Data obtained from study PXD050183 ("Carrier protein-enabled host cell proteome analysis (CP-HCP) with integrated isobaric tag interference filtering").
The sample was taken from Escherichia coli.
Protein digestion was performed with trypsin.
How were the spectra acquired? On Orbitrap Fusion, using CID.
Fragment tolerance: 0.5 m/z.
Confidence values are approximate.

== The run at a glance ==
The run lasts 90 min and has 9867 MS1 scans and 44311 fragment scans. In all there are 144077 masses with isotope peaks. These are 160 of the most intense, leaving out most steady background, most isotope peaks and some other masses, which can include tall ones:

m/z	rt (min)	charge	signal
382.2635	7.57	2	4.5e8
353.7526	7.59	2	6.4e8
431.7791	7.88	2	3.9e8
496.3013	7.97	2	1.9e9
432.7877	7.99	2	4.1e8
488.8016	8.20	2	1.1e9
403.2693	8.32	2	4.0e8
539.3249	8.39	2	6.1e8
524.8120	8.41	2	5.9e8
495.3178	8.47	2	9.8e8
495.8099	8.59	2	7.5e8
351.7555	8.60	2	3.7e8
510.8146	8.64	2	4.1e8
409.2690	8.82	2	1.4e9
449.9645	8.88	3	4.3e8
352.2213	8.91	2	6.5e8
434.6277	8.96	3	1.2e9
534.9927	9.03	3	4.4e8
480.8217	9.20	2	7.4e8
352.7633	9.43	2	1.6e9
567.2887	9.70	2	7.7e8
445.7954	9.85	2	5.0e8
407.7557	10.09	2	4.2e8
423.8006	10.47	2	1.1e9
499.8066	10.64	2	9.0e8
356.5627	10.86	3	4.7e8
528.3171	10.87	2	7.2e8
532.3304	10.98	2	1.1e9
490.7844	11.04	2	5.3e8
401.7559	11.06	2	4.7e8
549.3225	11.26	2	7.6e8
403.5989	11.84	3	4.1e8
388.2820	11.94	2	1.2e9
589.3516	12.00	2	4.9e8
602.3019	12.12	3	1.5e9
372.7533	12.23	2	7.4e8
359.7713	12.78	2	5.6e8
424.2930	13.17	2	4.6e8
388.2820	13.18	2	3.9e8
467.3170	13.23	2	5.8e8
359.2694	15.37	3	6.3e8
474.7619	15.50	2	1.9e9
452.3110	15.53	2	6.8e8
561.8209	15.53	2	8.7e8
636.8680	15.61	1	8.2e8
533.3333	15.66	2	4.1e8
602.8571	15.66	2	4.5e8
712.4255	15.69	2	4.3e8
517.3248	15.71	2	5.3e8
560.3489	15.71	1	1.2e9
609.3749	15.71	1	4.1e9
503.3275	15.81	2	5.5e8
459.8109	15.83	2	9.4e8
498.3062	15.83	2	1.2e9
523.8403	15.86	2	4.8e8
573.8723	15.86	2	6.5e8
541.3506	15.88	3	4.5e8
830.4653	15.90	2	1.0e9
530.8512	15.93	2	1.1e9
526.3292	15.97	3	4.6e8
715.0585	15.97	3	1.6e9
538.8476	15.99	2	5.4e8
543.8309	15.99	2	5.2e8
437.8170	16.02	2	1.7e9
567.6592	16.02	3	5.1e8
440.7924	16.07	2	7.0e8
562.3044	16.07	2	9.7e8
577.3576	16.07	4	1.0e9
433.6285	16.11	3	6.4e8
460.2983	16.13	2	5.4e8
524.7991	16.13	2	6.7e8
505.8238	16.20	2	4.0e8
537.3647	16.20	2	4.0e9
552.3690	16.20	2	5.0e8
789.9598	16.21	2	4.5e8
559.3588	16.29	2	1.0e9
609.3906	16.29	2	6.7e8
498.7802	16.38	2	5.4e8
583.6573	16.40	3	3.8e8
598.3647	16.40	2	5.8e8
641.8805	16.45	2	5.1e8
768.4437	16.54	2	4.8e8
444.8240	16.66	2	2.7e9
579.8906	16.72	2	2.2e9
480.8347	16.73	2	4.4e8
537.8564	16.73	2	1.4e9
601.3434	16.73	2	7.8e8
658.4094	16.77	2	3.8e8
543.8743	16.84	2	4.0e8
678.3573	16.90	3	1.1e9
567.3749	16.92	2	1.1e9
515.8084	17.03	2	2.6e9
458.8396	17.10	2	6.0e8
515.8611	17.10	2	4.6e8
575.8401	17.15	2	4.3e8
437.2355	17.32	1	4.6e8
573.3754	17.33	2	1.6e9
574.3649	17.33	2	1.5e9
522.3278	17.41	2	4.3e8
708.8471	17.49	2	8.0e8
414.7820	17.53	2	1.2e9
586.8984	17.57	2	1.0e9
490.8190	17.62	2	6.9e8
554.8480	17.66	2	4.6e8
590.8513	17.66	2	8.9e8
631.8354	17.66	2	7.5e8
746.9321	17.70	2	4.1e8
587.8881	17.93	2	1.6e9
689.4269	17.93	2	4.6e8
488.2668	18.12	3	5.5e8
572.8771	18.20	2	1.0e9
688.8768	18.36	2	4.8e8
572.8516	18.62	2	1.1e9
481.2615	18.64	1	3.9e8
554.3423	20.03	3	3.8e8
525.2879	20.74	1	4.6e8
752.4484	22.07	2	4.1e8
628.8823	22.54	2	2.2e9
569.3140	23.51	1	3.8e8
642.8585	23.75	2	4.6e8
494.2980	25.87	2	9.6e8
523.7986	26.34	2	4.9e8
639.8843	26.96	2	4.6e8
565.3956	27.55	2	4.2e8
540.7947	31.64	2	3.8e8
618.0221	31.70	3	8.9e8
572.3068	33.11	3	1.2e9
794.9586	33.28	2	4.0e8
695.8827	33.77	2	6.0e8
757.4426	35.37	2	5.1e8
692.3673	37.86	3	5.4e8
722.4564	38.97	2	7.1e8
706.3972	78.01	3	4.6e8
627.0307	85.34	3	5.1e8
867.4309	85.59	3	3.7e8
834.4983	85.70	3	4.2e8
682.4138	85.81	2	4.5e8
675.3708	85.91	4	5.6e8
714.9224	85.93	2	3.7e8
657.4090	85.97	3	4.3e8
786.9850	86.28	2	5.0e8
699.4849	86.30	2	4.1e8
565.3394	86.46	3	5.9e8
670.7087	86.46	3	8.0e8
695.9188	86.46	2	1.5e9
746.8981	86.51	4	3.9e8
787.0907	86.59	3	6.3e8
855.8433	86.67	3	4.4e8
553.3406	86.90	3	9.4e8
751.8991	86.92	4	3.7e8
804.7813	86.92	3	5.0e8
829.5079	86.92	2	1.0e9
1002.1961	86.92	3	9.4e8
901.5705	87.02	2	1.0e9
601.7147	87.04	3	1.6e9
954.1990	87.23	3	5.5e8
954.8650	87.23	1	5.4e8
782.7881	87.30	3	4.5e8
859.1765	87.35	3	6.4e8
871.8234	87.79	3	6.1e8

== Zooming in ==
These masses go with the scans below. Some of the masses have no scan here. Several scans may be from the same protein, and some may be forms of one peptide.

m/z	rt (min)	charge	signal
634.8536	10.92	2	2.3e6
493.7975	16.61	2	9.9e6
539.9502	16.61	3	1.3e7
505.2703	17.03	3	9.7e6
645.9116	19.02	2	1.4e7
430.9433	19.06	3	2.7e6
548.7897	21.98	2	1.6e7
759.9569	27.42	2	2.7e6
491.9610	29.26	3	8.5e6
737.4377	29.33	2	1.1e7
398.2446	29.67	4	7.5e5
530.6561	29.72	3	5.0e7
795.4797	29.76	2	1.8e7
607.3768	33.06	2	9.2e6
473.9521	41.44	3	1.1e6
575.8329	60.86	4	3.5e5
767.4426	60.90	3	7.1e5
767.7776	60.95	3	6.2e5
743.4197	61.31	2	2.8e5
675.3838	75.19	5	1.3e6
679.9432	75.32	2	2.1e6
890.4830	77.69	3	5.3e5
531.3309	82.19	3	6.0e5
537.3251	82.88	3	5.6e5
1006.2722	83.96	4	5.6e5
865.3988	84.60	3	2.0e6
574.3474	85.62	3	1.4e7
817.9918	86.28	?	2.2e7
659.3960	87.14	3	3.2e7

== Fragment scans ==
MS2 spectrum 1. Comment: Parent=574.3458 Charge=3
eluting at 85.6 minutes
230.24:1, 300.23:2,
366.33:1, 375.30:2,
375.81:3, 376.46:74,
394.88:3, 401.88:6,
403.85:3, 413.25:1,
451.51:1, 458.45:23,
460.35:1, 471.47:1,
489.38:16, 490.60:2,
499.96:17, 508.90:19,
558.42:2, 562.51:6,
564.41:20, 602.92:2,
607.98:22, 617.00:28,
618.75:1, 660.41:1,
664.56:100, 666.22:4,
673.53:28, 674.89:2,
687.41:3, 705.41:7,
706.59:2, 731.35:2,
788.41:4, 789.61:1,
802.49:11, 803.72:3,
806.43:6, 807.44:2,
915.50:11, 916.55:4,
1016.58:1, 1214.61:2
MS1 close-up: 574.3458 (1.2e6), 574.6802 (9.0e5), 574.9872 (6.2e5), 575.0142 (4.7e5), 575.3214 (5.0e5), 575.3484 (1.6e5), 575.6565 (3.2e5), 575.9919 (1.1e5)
Fragment assignments:
376.46,y1+
401.88,b6++
403.85,y5++
458.45,b7++
489.38,y2+
499.96,b8-H2O++
508.90,b8++
558.42,y3-H2O+
564.41,b9-H2O++
607.98,b10-H2O++
617.00,b10++
664.56,b11-H2O++
673.53,b11++
687.41,y4-H2O+
705.41,y4+
706.59,y4+ isotope
731.35,b5+
788.41,y5-H2O+
789.61,y5-H2O+ isotope
802.49,b6+
806.43,y5+
807.44,y5+ isotope
915.50,b7+
916.55,b7+ isotope
1016.58,b8+
1214.61,b10-H2O+
Peptide matches:
- (+229.16)-ESTLAAITESLK(+229.16) (very high, 99%)
Protein: DNA-binding protein HU-alpha (hupA, P0ACF2)

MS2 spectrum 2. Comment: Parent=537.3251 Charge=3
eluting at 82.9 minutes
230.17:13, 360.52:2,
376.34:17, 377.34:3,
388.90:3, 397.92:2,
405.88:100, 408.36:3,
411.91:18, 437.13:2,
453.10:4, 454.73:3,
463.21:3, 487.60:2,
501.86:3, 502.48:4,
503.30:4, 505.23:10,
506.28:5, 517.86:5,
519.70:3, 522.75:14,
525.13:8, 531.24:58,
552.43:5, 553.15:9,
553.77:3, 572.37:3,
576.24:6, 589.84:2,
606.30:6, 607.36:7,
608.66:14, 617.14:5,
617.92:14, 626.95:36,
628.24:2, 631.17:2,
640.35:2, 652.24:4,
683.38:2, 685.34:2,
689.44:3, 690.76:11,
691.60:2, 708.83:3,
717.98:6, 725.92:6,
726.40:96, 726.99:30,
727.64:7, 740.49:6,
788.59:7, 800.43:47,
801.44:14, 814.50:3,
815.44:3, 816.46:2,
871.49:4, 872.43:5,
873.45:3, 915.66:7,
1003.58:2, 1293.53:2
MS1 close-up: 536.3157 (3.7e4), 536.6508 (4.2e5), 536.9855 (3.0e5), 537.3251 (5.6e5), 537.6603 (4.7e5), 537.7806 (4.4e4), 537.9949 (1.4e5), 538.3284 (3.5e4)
Fragment assignments:
230.17,b2++
376.34,y1+
377.34,y1+ isotope
411.91,b5++
463.21,y6++
505.23,y2+
506.28,y2+ isotope
517.86,b7++
519.70,y7++
531.24,precursor-H2O+++
553.15,b8++
572.37,b3+
608.66,b9-H2O++
617.92,b9++
640.35,y9++
685.34,b4+
689.44,y4+
788.59,y5+
Peptide matches:
- (+229.16)-TQLIDVIAEK(+229.16) with a sodium ion in place of a proton (+21.982 Da); the site is not settled (low, 40%)
- none of these (low, 60%)
Protein: DNA-binding protein HU-alpha (hupA, P0ACF2), if the peptide is right

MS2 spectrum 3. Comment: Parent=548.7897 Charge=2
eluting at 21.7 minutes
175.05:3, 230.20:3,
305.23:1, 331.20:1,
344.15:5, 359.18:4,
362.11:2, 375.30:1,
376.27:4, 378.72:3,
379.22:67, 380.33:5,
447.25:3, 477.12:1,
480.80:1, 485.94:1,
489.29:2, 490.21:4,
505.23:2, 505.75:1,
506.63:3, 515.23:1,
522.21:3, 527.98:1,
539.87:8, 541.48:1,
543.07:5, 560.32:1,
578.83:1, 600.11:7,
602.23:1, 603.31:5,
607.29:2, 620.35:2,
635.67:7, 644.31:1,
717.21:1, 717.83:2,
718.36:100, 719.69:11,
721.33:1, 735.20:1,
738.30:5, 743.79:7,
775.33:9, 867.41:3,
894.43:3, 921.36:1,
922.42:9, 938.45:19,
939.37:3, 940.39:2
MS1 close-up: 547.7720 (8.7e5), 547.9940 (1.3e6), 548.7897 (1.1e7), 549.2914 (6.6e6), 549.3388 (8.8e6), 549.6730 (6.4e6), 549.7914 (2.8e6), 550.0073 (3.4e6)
Fragment assignments:
175.05,y1+
359.18,b1+
379.22,y3+
380.33,y3+ isotope
539.87,precursor-H2O++
718.36,b4+
738.30,y6+
775.33,b5+
894.43,a6+
922.42,b6+
Peptide matches:
- (+229.16)-EMVEGFR (high, 90%)
Protein: Periplasmic protein TorT (torT, P58358)

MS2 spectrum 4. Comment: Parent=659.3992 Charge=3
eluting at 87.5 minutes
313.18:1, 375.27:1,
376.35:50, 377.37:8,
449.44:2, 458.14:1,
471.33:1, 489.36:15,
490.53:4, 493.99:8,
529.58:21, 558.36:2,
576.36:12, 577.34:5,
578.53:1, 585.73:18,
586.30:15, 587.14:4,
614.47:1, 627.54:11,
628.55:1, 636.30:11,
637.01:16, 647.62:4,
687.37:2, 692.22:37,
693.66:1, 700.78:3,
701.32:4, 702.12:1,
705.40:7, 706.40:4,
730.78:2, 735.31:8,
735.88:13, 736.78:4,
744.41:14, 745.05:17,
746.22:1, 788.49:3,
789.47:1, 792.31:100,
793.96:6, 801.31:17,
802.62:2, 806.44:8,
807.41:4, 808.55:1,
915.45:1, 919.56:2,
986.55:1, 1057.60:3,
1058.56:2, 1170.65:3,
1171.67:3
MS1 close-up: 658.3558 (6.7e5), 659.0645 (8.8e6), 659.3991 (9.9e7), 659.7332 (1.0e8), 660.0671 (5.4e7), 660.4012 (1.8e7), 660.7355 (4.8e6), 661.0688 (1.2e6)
Against scan 1, this peptide measures about 255.16 Da heavier. Recurring here: scan 1's y1+, y2+, y4+ and y5+. Moved by the same mass, divided by the ion's charge: scan 1's b5+ to 986.55 (b8+ here), b6+ to 1057.60 (b9+ here), b6++ to 529.58 (b9++ here), b7+ to 1170.65 (b10+ here), b7++ to 585.73 (b10++ here).
Fragment assignments:
376.35,y1+
377.37,y1+ isotope
489.36,y2+
490.53,y2+ isotope
493.99,b8++
529.58,b9++
576.36,y3+
577.34,y3+ isotope
585.73,b10++
627.54,b11-H2O++
636.30,b11++
692.22,b12-H2O++
700.78,b12++
701.32,b5+
705.40,y4+
706.40,y4+ isotope
735.31,b13-H2O++
744.41,b13++
788.49,y5-H2O+
789.47,y5-H2O+ isotope
792.31,b14-H2O++
793.96,y13-H2O++
801.31,b14++
806.44,y5+
807.41,y5+ isotope
986.55,b8+
1057.60,b9+
1058.56,b9+ isotope
1170.65,b10+
1171.67,b10+ isotope
Peptide matches:
- (+229.16)-AALESTLAAITESLK(+229.16) (very high, 99%)
Protein: DNA-binding protein HU-alpha (hupA, P0ACF2)

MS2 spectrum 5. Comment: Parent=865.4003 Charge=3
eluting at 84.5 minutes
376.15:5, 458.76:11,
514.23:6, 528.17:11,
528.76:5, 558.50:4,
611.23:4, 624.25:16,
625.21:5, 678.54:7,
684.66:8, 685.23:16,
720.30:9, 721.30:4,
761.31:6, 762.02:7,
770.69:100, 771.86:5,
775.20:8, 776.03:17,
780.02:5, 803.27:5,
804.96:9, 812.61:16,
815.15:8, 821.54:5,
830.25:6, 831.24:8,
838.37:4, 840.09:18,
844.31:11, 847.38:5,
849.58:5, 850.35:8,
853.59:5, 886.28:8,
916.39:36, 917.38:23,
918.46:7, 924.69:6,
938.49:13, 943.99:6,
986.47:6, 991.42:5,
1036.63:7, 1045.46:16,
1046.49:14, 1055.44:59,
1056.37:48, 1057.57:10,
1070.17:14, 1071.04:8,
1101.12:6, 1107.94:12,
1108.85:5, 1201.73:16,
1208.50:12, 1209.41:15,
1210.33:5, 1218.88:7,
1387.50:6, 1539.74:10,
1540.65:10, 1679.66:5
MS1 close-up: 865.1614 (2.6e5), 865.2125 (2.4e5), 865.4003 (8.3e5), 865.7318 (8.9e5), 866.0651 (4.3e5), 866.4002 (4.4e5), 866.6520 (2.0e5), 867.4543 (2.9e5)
Fragment assignments:
458.76,y8++
528.17,b7++
624.25,a4+
678.54,y11++
684.66,b10-H2O++
720.30,y6+
721.30,y6+ isotope
761.31,y13-H2O++
770.69,y13++
775.20,b11++
840.09,b12++
916.39,y8+
917.38,y8+ isotope
991.42,y17-H2O++
1045.46,y9+
1055.44,b7+
1056.37,b7+ isotope
1201.73,b19-H2O++
1208.50,y10+
1539.74,y13+
1540.65,y13+ isotope
Peptide matches:
- (+229.16)-YDSGC(+57.02)GWPSFYEPVSEESIR (high, 90%)
Protein: Peptide methionine sulfoxide reductase MsrB (msrB, P0A748)

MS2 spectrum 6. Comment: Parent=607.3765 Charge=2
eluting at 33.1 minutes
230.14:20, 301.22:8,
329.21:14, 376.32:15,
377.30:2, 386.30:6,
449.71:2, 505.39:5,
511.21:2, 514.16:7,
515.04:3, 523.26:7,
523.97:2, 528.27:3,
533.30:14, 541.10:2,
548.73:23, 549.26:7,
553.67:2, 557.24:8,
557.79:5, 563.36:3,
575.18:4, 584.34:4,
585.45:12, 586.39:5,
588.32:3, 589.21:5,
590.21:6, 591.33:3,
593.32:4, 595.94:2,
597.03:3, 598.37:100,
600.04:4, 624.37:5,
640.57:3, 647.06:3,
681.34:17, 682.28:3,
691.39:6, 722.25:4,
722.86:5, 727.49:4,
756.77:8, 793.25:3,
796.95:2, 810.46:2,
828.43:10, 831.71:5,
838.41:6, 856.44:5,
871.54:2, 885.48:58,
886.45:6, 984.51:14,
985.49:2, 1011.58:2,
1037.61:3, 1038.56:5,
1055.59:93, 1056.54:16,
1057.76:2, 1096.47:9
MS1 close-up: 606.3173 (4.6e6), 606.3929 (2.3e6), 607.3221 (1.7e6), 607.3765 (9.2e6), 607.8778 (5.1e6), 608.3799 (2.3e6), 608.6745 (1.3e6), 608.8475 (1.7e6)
Fragment assignments:
301.22,a1+
329.21,b1+
376.32,y1+
377.30,y1+ isotope
386.30,b2+
523.26,y2+
533.30,b3+
598.37,precursor-H2O++
624.37,y3+
681.34,y4+
682.28,y4+ isotope
691.39,b5+
828.43,y5+
838.41,b6+
885.48,y6+
886.45,y6+ isotope
Peptide matches:
- (+229.16)-VGFGTFK(+229.16) (very high, 99%)
Protein: DNA-binding protein HU-alpha (hupA, P0ACF2)

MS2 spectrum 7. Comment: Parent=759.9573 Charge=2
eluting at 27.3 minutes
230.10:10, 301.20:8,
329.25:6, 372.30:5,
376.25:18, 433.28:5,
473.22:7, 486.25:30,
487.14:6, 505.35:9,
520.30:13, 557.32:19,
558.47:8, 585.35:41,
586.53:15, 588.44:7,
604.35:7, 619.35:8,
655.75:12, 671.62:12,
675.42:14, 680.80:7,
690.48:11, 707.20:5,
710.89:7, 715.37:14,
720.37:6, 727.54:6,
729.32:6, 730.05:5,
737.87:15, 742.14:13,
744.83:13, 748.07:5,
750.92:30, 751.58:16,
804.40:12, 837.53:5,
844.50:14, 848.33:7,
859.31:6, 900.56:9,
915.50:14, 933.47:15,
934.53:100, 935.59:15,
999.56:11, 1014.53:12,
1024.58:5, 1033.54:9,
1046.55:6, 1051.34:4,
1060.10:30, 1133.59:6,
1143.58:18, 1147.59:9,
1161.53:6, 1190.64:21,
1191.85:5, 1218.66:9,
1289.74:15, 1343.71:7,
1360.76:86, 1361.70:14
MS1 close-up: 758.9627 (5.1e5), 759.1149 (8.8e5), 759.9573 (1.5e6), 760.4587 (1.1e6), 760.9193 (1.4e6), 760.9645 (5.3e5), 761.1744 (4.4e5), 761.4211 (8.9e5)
Fragment assignments:
301.20,b1+
372.30,b2+
376.25,y1+
433.28,y2+
486.25,b3+
487.14,b3+ isotope
520.30,y3+
557.32,a4+
585.35,b4+
586.53,b4+ isotope
619.35,y4+
750.92,precursor-H2O++
837.53,y6+
900.56,b7+
934.53,y7+
935.59,y7+ isotope
999.56,b8+
1033.54,y8+
1143.58,b10+
1147.59,y9+
1218.66,y10+
Peptide matches:
- (+229.16)-AANVPAFVSGK(+229.16) (very high, 99%)
Protein: DNA-binding protein HU-alpha (hupA, P0ACF2)

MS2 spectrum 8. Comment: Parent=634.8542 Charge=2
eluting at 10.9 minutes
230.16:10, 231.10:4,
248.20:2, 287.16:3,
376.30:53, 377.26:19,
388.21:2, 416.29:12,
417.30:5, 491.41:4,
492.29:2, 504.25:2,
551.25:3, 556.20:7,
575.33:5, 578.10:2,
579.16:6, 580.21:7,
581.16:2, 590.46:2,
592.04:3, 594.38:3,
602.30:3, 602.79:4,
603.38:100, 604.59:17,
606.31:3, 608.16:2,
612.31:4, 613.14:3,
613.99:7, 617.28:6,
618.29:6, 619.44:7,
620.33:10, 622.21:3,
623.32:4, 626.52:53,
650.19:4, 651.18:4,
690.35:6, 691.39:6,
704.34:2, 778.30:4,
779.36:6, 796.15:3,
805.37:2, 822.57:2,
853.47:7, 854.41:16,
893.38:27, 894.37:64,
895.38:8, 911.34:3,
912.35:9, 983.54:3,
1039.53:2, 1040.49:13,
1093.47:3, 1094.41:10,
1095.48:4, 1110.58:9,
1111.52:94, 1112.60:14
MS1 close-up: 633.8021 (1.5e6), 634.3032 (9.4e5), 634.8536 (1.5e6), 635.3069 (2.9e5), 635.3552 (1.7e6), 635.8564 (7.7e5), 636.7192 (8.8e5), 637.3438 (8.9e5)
Fragment assignments:
287.16,b1+
376.30,y1+
388.21,a2+
416.29,b2+
491.41,y2+
551.25,a3+
579.16,b3+
602.30,y3-NH3+
619.44,y3+
690.35,y4+
778.30,b5+
853.47,y5+
893.38,b6+
Peptide matches:
- (+229.16)-GEYAQDK(+229.16) (very high, 99%)
Protein: dTDP-4-dehydrorhamnose 3,5-epimerase (rfbC, P37745)

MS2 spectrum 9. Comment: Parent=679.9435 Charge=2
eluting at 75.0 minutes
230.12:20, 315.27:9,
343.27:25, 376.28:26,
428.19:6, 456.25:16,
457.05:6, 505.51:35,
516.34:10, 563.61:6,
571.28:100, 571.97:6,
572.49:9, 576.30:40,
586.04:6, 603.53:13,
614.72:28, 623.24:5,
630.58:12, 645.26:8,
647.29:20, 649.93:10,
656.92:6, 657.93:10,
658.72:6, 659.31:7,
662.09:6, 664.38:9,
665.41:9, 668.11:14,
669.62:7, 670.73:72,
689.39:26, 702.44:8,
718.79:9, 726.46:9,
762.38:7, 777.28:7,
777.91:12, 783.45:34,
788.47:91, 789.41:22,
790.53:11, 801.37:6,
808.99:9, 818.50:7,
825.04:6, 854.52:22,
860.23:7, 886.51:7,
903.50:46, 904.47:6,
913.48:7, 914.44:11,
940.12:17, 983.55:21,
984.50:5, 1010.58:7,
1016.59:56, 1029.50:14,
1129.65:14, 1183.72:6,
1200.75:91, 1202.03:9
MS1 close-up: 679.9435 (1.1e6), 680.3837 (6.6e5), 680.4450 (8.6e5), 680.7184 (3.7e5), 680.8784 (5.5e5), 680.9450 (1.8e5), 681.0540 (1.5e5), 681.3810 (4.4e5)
Fragment assignments:
315.27,a1+
343.27,b1+
376.28,y1+
428.19,a2+
456.25,b2+
571.28,b3+
576.30,y3+
670.73,precursor-H2O++
689.39,y4+
783.45,b5+
788.47,y5+
789.41,y5+ isotope
854.52,b6+
886.51,y6-NH3+
903.50,y6+
904.47,y6+ isotope
983.55,b7+
984.50,b7+ isotope
1016.59,y7+
Peptide matches:
- (+229.16)-LIDVIAEK(+229.16) (very high, 99%)
Protein: DNA-binding protein HU-alpha (hupA, P0ACF2)

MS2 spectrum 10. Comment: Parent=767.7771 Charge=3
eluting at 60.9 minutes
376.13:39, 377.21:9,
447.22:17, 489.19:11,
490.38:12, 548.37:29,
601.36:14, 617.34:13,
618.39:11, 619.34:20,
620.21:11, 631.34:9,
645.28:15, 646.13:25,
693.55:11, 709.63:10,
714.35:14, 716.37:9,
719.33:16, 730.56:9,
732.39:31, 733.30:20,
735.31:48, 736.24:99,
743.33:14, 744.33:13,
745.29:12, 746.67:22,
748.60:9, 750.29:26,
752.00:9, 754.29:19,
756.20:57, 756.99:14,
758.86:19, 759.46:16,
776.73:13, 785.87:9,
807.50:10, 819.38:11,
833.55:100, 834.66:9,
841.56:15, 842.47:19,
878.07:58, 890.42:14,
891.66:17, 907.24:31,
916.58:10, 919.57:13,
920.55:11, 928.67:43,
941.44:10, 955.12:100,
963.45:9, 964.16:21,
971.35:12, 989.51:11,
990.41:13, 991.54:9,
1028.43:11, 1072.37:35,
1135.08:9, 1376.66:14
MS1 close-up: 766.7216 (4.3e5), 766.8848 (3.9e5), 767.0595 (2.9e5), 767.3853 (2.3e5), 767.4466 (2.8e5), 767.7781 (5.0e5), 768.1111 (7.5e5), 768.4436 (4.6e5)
Fragment assignments:
376.13,y1+
377.21,y1+ isotope
489.19,y2+
617.34,y3+
645.28,b10++
730.56,b12++
743.33,b5+
754.29,y4+
833.55,b14-H2O++
841.56,y5+
842.47,b14++
890.42,b6+
963.45,b16++
989.51,b7+
Peptide matches:
- (+229.16)-AAEELFVTQAAVSHQIK(+229.16) selected as M+1 (high, 85%)
- none of these (very low, 15%)
Protein: Glycine cleavage system transcriptional activator (gcvA, P0A9F8)

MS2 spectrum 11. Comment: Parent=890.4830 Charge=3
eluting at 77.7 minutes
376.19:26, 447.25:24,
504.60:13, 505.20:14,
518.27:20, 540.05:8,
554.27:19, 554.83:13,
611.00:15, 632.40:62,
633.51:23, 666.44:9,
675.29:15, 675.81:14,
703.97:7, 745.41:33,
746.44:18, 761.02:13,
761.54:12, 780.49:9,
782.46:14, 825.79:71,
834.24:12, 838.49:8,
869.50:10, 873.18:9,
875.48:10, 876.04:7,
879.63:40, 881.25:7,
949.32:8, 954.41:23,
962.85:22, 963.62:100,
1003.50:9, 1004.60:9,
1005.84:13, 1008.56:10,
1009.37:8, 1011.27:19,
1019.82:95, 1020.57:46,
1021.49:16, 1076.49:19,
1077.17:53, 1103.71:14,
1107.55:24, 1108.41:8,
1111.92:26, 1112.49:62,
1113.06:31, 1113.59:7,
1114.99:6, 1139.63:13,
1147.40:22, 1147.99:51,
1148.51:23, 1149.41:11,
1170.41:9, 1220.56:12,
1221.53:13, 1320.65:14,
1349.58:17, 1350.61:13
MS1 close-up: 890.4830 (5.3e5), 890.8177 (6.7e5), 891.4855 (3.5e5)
Fragment assignments:
376.19,y1+
447.25,y2+
518.27,y3+
554.27,b8++
611.00,b9++
632.40,y4+
633.51,y4+ isotope
666.44,b10-H2O++ or b4+
675.29,b10++
703.97,b11++
745.41,y5+
746.44,y5+ isotope
761.02,b12++
780.49,b5+
825.79,b13++
875.48,b6-H2O+ or y6-NH3+
962.85,b15++
1003.50,y7-NH3+
1008.56,b7+
1009.37,b7+ isotope
1019.82,b16++
1020.57,y7+
1021.49,y7+ isotope
1076.49,b17++
1107.55,b8+
1108.41,b8+ isotope
1112.49,b18++
1147.99,b19++
1220.56,b9+
1320.65,y10+
1349.58,b10+
1350.61,b10+ isotope
Peptide matches:
- (+229.16)-LGEHNIDVLEGNEQFINAAK(+229.16) (very high, 99%)
Protein: Trypsin (P00761, Sus scrofa), a common contaminant

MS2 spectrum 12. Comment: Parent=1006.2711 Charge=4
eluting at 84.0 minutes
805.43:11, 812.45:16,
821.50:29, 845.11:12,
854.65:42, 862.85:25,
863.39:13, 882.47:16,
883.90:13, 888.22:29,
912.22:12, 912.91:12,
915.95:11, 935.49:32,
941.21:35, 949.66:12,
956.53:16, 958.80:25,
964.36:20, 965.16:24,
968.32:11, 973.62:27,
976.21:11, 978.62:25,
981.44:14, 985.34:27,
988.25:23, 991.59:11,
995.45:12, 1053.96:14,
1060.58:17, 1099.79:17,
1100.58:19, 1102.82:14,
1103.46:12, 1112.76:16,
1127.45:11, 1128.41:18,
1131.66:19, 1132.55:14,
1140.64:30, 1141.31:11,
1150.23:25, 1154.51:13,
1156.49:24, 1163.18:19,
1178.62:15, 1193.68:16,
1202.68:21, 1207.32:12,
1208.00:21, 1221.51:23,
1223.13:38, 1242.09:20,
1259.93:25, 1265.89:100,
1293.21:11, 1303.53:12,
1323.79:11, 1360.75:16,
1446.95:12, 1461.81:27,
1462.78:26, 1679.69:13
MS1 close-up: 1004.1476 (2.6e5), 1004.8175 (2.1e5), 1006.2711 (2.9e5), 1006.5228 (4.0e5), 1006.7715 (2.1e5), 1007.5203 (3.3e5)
Fragment assignments: none
Peptide matches: unknown

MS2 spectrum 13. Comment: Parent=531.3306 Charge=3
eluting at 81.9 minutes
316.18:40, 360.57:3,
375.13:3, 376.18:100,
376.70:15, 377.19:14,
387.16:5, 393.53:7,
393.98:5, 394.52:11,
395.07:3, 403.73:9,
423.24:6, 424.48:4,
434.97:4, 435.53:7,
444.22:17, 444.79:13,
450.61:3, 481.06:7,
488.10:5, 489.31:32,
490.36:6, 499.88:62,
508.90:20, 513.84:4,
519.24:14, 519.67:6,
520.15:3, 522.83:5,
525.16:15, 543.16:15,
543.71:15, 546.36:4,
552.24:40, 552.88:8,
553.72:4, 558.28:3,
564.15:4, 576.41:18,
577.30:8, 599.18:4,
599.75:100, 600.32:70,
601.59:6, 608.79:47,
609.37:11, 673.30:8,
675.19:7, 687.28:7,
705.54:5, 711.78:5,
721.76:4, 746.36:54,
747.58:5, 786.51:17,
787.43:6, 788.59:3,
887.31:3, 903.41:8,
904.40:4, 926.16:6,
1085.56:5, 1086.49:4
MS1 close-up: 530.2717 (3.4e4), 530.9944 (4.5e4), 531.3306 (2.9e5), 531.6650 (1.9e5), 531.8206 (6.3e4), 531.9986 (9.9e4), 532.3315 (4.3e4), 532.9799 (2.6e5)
Relative to scan 1, this peptide measures about 129.05 Da lighter. Recurring here: that scan's y1+, y2+, y4+ and y5++. Moved by the same mass, divided by the ion's charge: that scan's b6+ to 673.30 (b5+ here), b7+ to 786.51 (b6+ here), b8++ to 444.22 (b7++ here), b10++ to 552.24 (b9++ here), b11++ to 608.79 (b10++ here).
Fragment assignments:
376.18,y1+
403.73,y5++
444.22,b7++
489.31,y2+
490.36,y2+ isotope
499.88,b8-H2O++
508.90,b8++
552.24,b9++
576.41,y3+
577.30,y3+ isotope
599.75,b10-H2O++
608.79,b10++
673.30,b5+
705.54,y4+
786.51,b6+
787.43,b6+ isotope
Peptide matches:
- (+229.16)-STLAAITESLK(+229.16) (very high, 99%)
Protein: DNA-binding protein HU-alpha (hupA, P0ACF2)

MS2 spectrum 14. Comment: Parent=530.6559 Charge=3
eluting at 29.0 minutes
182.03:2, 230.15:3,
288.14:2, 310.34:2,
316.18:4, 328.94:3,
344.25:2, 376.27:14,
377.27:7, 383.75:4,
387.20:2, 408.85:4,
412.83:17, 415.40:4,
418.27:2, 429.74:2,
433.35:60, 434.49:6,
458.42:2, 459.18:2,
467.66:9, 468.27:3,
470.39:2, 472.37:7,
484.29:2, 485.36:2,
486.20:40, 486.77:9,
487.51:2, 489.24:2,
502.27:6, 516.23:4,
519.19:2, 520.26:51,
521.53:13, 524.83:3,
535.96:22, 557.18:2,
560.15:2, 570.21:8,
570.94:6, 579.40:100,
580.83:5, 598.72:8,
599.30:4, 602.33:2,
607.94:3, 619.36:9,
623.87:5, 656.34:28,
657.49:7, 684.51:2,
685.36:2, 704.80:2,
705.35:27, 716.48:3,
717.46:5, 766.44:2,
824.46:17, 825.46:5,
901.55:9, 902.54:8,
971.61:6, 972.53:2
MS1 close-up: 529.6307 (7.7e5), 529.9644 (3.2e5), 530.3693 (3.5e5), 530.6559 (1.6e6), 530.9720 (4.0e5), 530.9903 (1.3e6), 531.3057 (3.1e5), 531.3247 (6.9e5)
Relative to scan 7, the neutral mass is about 71.05 Da heavier. Recurring here: scan 7's y1+, y2+, y3+ and y4+. Moved by the same mass: scan 7's b4+ to 656.34 (b5+ here), b7+ to 971.61 (b8+ here).
Fragment assignments:
344.25,a2+
376.27,y1+
383.75,y5++
412.83,b7++
433.35,y2+
434.49,y2+ isotope
467.66,y7++
486.20,b8++
502.27,y3-H2O+
520.26,y3+
535.96,b9++
579.40,b10++
598.72,b11-H2O++
607.94,b11++
619.36,y4+
656.34,b5+
657.49,b5+ isotope
766.44,y5+
824.46,b7+
825.46,b7+ isotope
971.61,b8+
972.53,b8+ isotope
Peptide matches:
- (+229.16)-AAANVPAFVSGK(+229.16) (very high, 99%)
Protein: DNA-binding protein HU-alpha (hupA, P0ACF2)

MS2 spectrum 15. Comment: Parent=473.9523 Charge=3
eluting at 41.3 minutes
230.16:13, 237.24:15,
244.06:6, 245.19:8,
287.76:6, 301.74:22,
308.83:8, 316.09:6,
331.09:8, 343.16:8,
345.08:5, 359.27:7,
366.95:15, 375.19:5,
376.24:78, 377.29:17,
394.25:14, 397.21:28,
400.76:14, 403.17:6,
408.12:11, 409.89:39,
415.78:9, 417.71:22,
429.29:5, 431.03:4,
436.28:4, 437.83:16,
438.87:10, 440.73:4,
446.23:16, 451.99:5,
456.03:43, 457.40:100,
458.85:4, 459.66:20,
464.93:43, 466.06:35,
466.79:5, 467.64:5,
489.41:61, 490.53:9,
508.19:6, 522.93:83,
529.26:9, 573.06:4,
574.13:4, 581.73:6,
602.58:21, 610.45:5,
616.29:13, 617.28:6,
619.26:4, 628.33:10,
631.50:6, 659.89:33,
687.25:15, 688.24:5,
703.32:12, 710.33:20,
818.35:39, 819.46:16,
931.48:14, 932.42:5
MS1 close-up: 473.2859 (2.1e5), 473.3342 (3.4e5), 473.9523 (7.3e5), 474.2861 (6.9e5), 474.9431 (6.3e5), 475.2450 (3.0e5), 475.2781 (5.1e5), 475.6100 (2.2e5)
Fragment assignments:
245.19,y2++
301.74,y3++
345.08,b1+
359.27,y1-NH3+
376.24,y1+
377.29,y1+ isotope
400.76,b5-H2O++
409.89,b5++
457.40,b6-H2O++
489.41,y2+
490.53,y2+ isotope
522.93,b7++
602.58,y3+
687.25,b4+
688.24,b4+ isotope
818.35,b5+
819.46,b5+ isotope
931.48,b6+
932.42,b6+ isotope
Peptide matches:
- (+229.16)-DNDIMLIK(+229.16) (very high, 99%)
Protein: Trypsin (P00761, Sus scrofa), a common contaminant

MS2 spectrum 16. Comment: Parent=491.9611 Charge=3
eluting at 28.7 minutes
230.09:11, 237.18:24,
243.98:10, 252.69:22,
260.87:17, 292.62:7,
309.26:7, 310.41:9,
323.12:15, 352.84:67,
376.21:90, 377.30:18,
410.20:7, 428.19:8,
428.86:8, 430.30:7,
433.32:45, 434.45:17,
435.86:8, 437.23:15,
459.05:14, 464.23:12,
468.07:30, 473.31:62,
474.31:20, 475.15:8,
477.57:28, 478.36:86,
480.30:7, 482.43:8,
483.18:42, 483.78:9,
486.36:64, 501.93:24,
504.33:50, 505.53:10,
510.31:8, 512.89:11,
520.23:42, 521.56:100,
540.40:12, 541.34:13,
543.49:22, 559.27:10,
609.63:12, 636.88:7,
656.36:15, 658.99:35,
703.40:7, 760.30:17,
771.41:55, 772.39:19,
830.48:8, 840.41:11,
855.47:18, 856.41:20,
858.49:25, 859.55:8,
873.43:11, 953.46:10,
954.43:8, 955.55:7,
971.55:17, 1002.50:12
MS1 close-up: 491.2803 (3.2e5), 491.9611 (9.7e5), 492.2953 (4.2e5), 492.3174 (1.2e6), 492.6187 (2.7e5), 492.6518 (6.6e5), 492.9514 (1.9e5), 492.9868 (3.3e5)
Relative to scan 7, this peptide measures about 45.04 Da lighter. Recurring here: scan 7's y1+, y2+ and y3+. Shifted by that mass: scan 7's b4+ to 540.40 (b6+ here), b7+ to 855.47 (b9+ here).
Fragment assignments:
260.87,y3++
309.26,b4-H2O+
310.41,y4++ or b7-H2O++
376.21,y1+
377.30,y1+ isotope
410.20,y6-H2O++
428.19,b9++
433.32,y2+
434.45,y2+ isotope
468.07,y7++
520.23,y3+
521.56,b11++
540.40,b6+
855.47,b9+
Peptide matches:
- IAAANVPAFVSGK(+229.16) (very high, 99%)
Protein: DNA-binding protein HU-alpha (hupA, P0ACF2)

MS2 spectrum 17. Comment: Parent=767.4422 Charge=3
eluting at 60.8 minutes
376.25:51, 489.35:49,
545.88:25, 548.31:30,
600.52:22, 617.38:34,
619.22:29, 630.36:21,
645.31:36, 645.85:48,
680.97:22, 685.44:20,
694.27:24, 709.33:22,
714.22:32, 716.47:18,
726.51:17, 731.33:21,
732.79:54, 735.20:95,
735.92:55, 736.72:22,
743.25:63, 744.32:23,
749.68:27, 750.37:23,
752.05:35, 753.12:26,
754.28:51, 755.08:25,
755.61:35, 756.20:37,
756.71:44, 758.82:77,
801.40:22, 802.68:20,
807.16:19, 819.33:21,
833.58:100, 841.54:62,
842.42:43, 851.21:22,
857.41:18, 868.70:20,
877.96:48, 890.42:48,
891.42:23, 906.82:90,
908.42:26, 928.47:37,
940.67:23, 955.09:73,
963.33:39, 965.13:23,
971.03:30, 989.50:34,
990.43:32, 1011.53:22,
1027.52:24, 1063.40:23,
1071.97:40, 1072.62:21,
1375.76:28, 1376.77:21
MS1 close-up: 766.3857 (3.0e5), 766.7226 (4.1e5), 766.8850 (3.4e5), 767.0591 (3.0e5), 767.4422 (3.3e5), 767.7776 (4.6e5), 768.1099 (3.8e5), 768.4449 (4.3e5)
Fragment assignments:
376.25,y1+
489.35,y2+
545.88,b8++
617.38,y3+
630.36,b4+
645.85,b10++
680.97,b11++
743.25,b5+
744.32,b5+ isotope
833.58,b14-H2O++
841.54,y5+
890.42,b6+
891.42,b6+ isotope
906.82,b15++
940.67,y6+
963.33,b16++
965.13,y15++
989.50,b7+
1011.53,y7+
Peptide matches:
- (+229.16)-AAEELFVTQAAVSHQIK(+229.16) (very high, 99%)
Protein: Glycine cleavage system transcriptional activator (gcvA, P0A9F8)

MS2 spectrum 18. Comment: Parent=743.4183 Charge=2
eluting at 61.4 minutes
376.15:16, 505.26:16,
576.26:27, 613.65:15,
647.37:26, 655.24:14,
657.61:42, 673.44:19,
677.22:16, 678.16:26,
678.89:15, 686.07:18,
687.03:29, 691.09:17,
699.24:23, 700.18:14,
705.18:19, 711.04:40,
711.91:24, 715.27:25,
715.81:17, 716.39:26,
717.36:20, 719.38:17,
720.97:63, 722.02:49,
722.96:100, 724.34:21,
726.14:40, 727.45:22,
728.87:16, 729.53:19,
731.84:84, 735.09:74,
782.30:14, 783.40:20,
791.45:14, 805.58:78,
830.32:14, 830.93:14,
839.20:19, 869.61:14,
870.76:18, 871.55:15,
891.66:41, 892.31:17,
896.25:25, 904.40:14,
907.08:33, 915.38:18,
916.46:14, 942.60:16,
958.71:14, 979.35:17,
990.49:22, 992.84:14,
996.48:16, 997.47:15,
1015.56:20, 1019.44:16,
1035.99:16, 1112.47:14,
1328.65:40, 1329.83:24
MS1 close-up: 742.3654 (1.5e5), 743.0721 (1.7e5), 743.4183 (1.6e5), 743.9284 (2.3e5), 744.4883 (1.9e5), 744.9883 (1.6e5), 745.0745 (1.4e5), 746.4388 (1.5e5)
Fragment assignments: none
Peptide matches: unassigned

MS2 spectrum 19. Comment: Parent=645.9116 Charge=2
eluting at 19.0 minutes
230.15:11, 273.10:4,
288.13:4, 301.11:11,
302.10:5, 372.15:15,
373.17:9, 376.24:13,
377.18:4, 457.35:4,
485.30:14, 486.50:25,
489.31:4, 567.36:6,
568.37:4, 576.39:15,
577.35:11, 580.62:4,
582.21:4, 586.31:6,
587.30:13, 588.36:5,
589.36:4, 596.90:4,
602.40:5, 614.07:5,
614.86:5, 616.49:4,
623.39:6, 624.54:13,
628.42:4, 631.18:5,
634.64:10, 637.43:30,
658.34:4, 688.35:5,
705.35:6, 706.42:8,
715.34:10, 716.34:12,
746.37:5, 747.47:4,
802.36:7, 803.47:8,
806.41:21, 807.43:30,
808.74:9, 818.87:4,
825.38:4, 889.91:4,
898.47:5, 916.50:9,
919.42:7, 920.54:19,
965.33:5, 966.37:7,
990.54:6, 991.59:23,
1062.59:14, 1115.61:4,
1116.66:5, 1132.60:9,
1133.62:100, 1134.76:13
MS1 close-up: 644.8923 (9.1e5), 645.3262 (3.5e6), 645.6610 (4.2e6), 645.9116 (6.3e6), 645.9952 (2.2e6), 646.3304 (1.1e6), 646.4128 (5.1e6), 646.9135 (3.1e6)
Against scan 13, this peptide measures about 301.16 Da lighter. Recurring here: scan 13's y1+, y2+, y3+ and y4+. Moved by the same mass: that scan's b5+ to 372.15 (b2+ here), b6+ to 485.30 (b3+ here).
Fragment assignments:
273.10,a1+
301.11,b1+
372.15,b2+
376.24,y1+
377.18,y1+ isotope
457.35,a3+
485.30,b3+
489.31,y2+
576.39,y3+
586.31,b4+
688.35,y4-NH3+
705.35,y4+
715.34,b5+
802.36,b6+
806.41,y5+
919.42,y6+
990.54,y7+
Peptide matches:
- (+229.16)-AAITESLK(+229.16) (very high, 99%)
Protein: DNA-binding protein HU-alpha (hupA, P0ACF2)

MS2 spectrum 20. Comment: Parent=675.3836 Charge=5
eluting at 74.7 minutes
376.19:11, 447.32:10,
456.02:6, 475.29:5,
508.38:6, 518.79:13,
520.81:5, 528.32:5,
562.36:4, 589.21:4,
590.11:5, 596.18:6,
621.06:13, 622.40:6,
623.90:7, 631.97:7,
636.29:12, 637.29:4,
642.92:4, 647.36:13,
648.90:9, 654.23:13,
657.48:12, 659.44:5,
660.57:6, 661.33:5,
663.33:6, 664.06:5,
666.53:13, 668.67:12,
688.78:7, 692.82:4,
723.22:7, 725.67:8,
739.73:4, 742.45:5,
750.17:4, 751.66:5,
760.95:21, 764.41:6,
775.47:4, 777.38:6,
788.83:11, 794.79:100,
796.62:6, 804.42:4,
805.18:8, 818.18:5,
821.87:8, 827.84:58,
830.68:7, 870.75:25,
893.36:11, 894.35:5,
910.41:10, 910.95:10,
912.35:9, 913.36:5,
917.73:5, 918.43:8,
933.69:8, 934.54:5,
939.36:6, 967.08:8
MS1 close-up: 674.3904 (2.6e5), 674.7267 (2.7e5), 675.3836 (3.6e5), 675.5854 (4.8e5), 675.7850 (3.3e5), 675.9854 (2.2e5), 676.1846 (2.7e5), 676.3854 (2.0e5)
Fragment assignments: none
Peptide matches: not identified

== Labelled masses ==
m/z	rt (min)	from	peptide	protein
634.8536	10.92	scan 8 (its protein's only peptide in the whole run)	(+229.16)-GEYAQDK(+229.16)	rfbC (rests on one peptide)
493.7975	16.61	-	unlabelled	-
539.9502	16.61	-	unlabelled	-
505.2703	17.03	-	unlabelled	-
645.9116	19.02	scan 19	(+229.16)-AAITESLK(+229.16)	hupA
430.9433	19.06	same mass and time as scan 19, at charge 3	(+229.16)-AAITESLK(+229.16)	hupA
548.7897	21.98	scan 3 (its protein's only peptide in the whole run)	(+229.16)-EMVEGFR	torT (rests on one peptide)
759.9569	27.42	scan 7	(+229.16)-AANVPAFVSGK(+229.16)	hupA
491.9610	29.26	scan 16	IAAANVPAFVSGK(+229.16)	hupA
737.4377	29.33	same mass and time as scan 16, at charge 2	IAAANVPAFVSGK(+229.16)	hupA
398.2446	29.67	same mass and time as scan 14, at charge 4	(+229.16)-AAANVPAFVSGK(+229.16)	hupA
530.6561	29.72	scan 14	(+229.16)-AAANVPAFVSGK(+229.16)	hupA
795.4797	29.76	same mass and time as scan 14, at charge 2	(+229.16)-AAANVPAFVSGK(+229.16)	hupA
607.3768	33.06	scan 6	(+229.16)-VGFGTFK(+229.16)	hupA
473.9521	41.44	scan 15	(+229.16)-DNDIMLIK(+229.16)	Trypsin (P00761) of Sus scrofa, a contaminant
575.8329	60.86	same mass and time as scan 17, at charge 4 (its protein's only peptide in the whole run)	(+229.16)-AAEELFVTQAAVSHQIK(+229.16)	gcvA (rests on one peptide)
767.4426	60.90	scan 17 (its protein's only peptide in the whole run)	(+229.16)-AAEELFVTQAAVSHQIK(+229.16)	gcvA (rests on one peptide)
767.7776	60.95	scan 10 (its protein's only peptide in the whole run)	(+229.16)-AAEELFVTQAAVSHQIK(+229.16) selected as M+1	gcvA (rests on one peptide)
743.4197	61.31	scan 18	unlabelled	-
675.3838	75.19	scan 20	unlabelled	-
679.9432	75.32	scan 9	(+229.16)-LIDVIAEK(+229.16)	hupA
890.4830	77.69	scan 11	(+229.16)-LGEHNIDVLEGNEQFINAAK(+229.16)	Trypsin (P00761) of Sus scrofa, a contaminant
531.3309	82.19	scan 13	(+229.16)-STLAAITESLK(+229.16)	hupA
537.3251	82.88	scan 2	(+229.16)-TQLIDVIAEK(+229.16) with a sodium ion in place of a proton (+21.982 Da) (unlocalised) (only a guess)	hupA, if the peptide is right
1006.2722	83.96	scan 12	unlabelled	-
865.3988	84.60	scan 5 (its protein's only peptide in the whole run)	(+229.16)-YDSGC(+57.02)GWPSFYEPVSEESIR	msrB (rests on one peptide)
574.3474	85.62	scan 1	(+229.16)-ESTLAAITESLK(+229.16)	hupA
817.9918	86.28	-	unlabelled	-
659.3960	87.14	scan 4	(+229.16)-AALESTLAAITESLK(+229.16)	hupA

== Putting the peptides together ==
- Scans 1, 4, 6, 7, 9, 13, 14, 16 and 19: 9 peptides of DNA-binding protein HU-alpha (hupA, P0ACF2). These scans cover residues 6-13, 23-37, 45-51 and 71-83 of its 90 residues. Scan 2 may belong here too.
- Scans 11 and 15: 2 peptides of Trypsin (P00761, Sus scrofa), a common contaminant. These scans cover residues 58-77 and 90-97 of its 231 residues.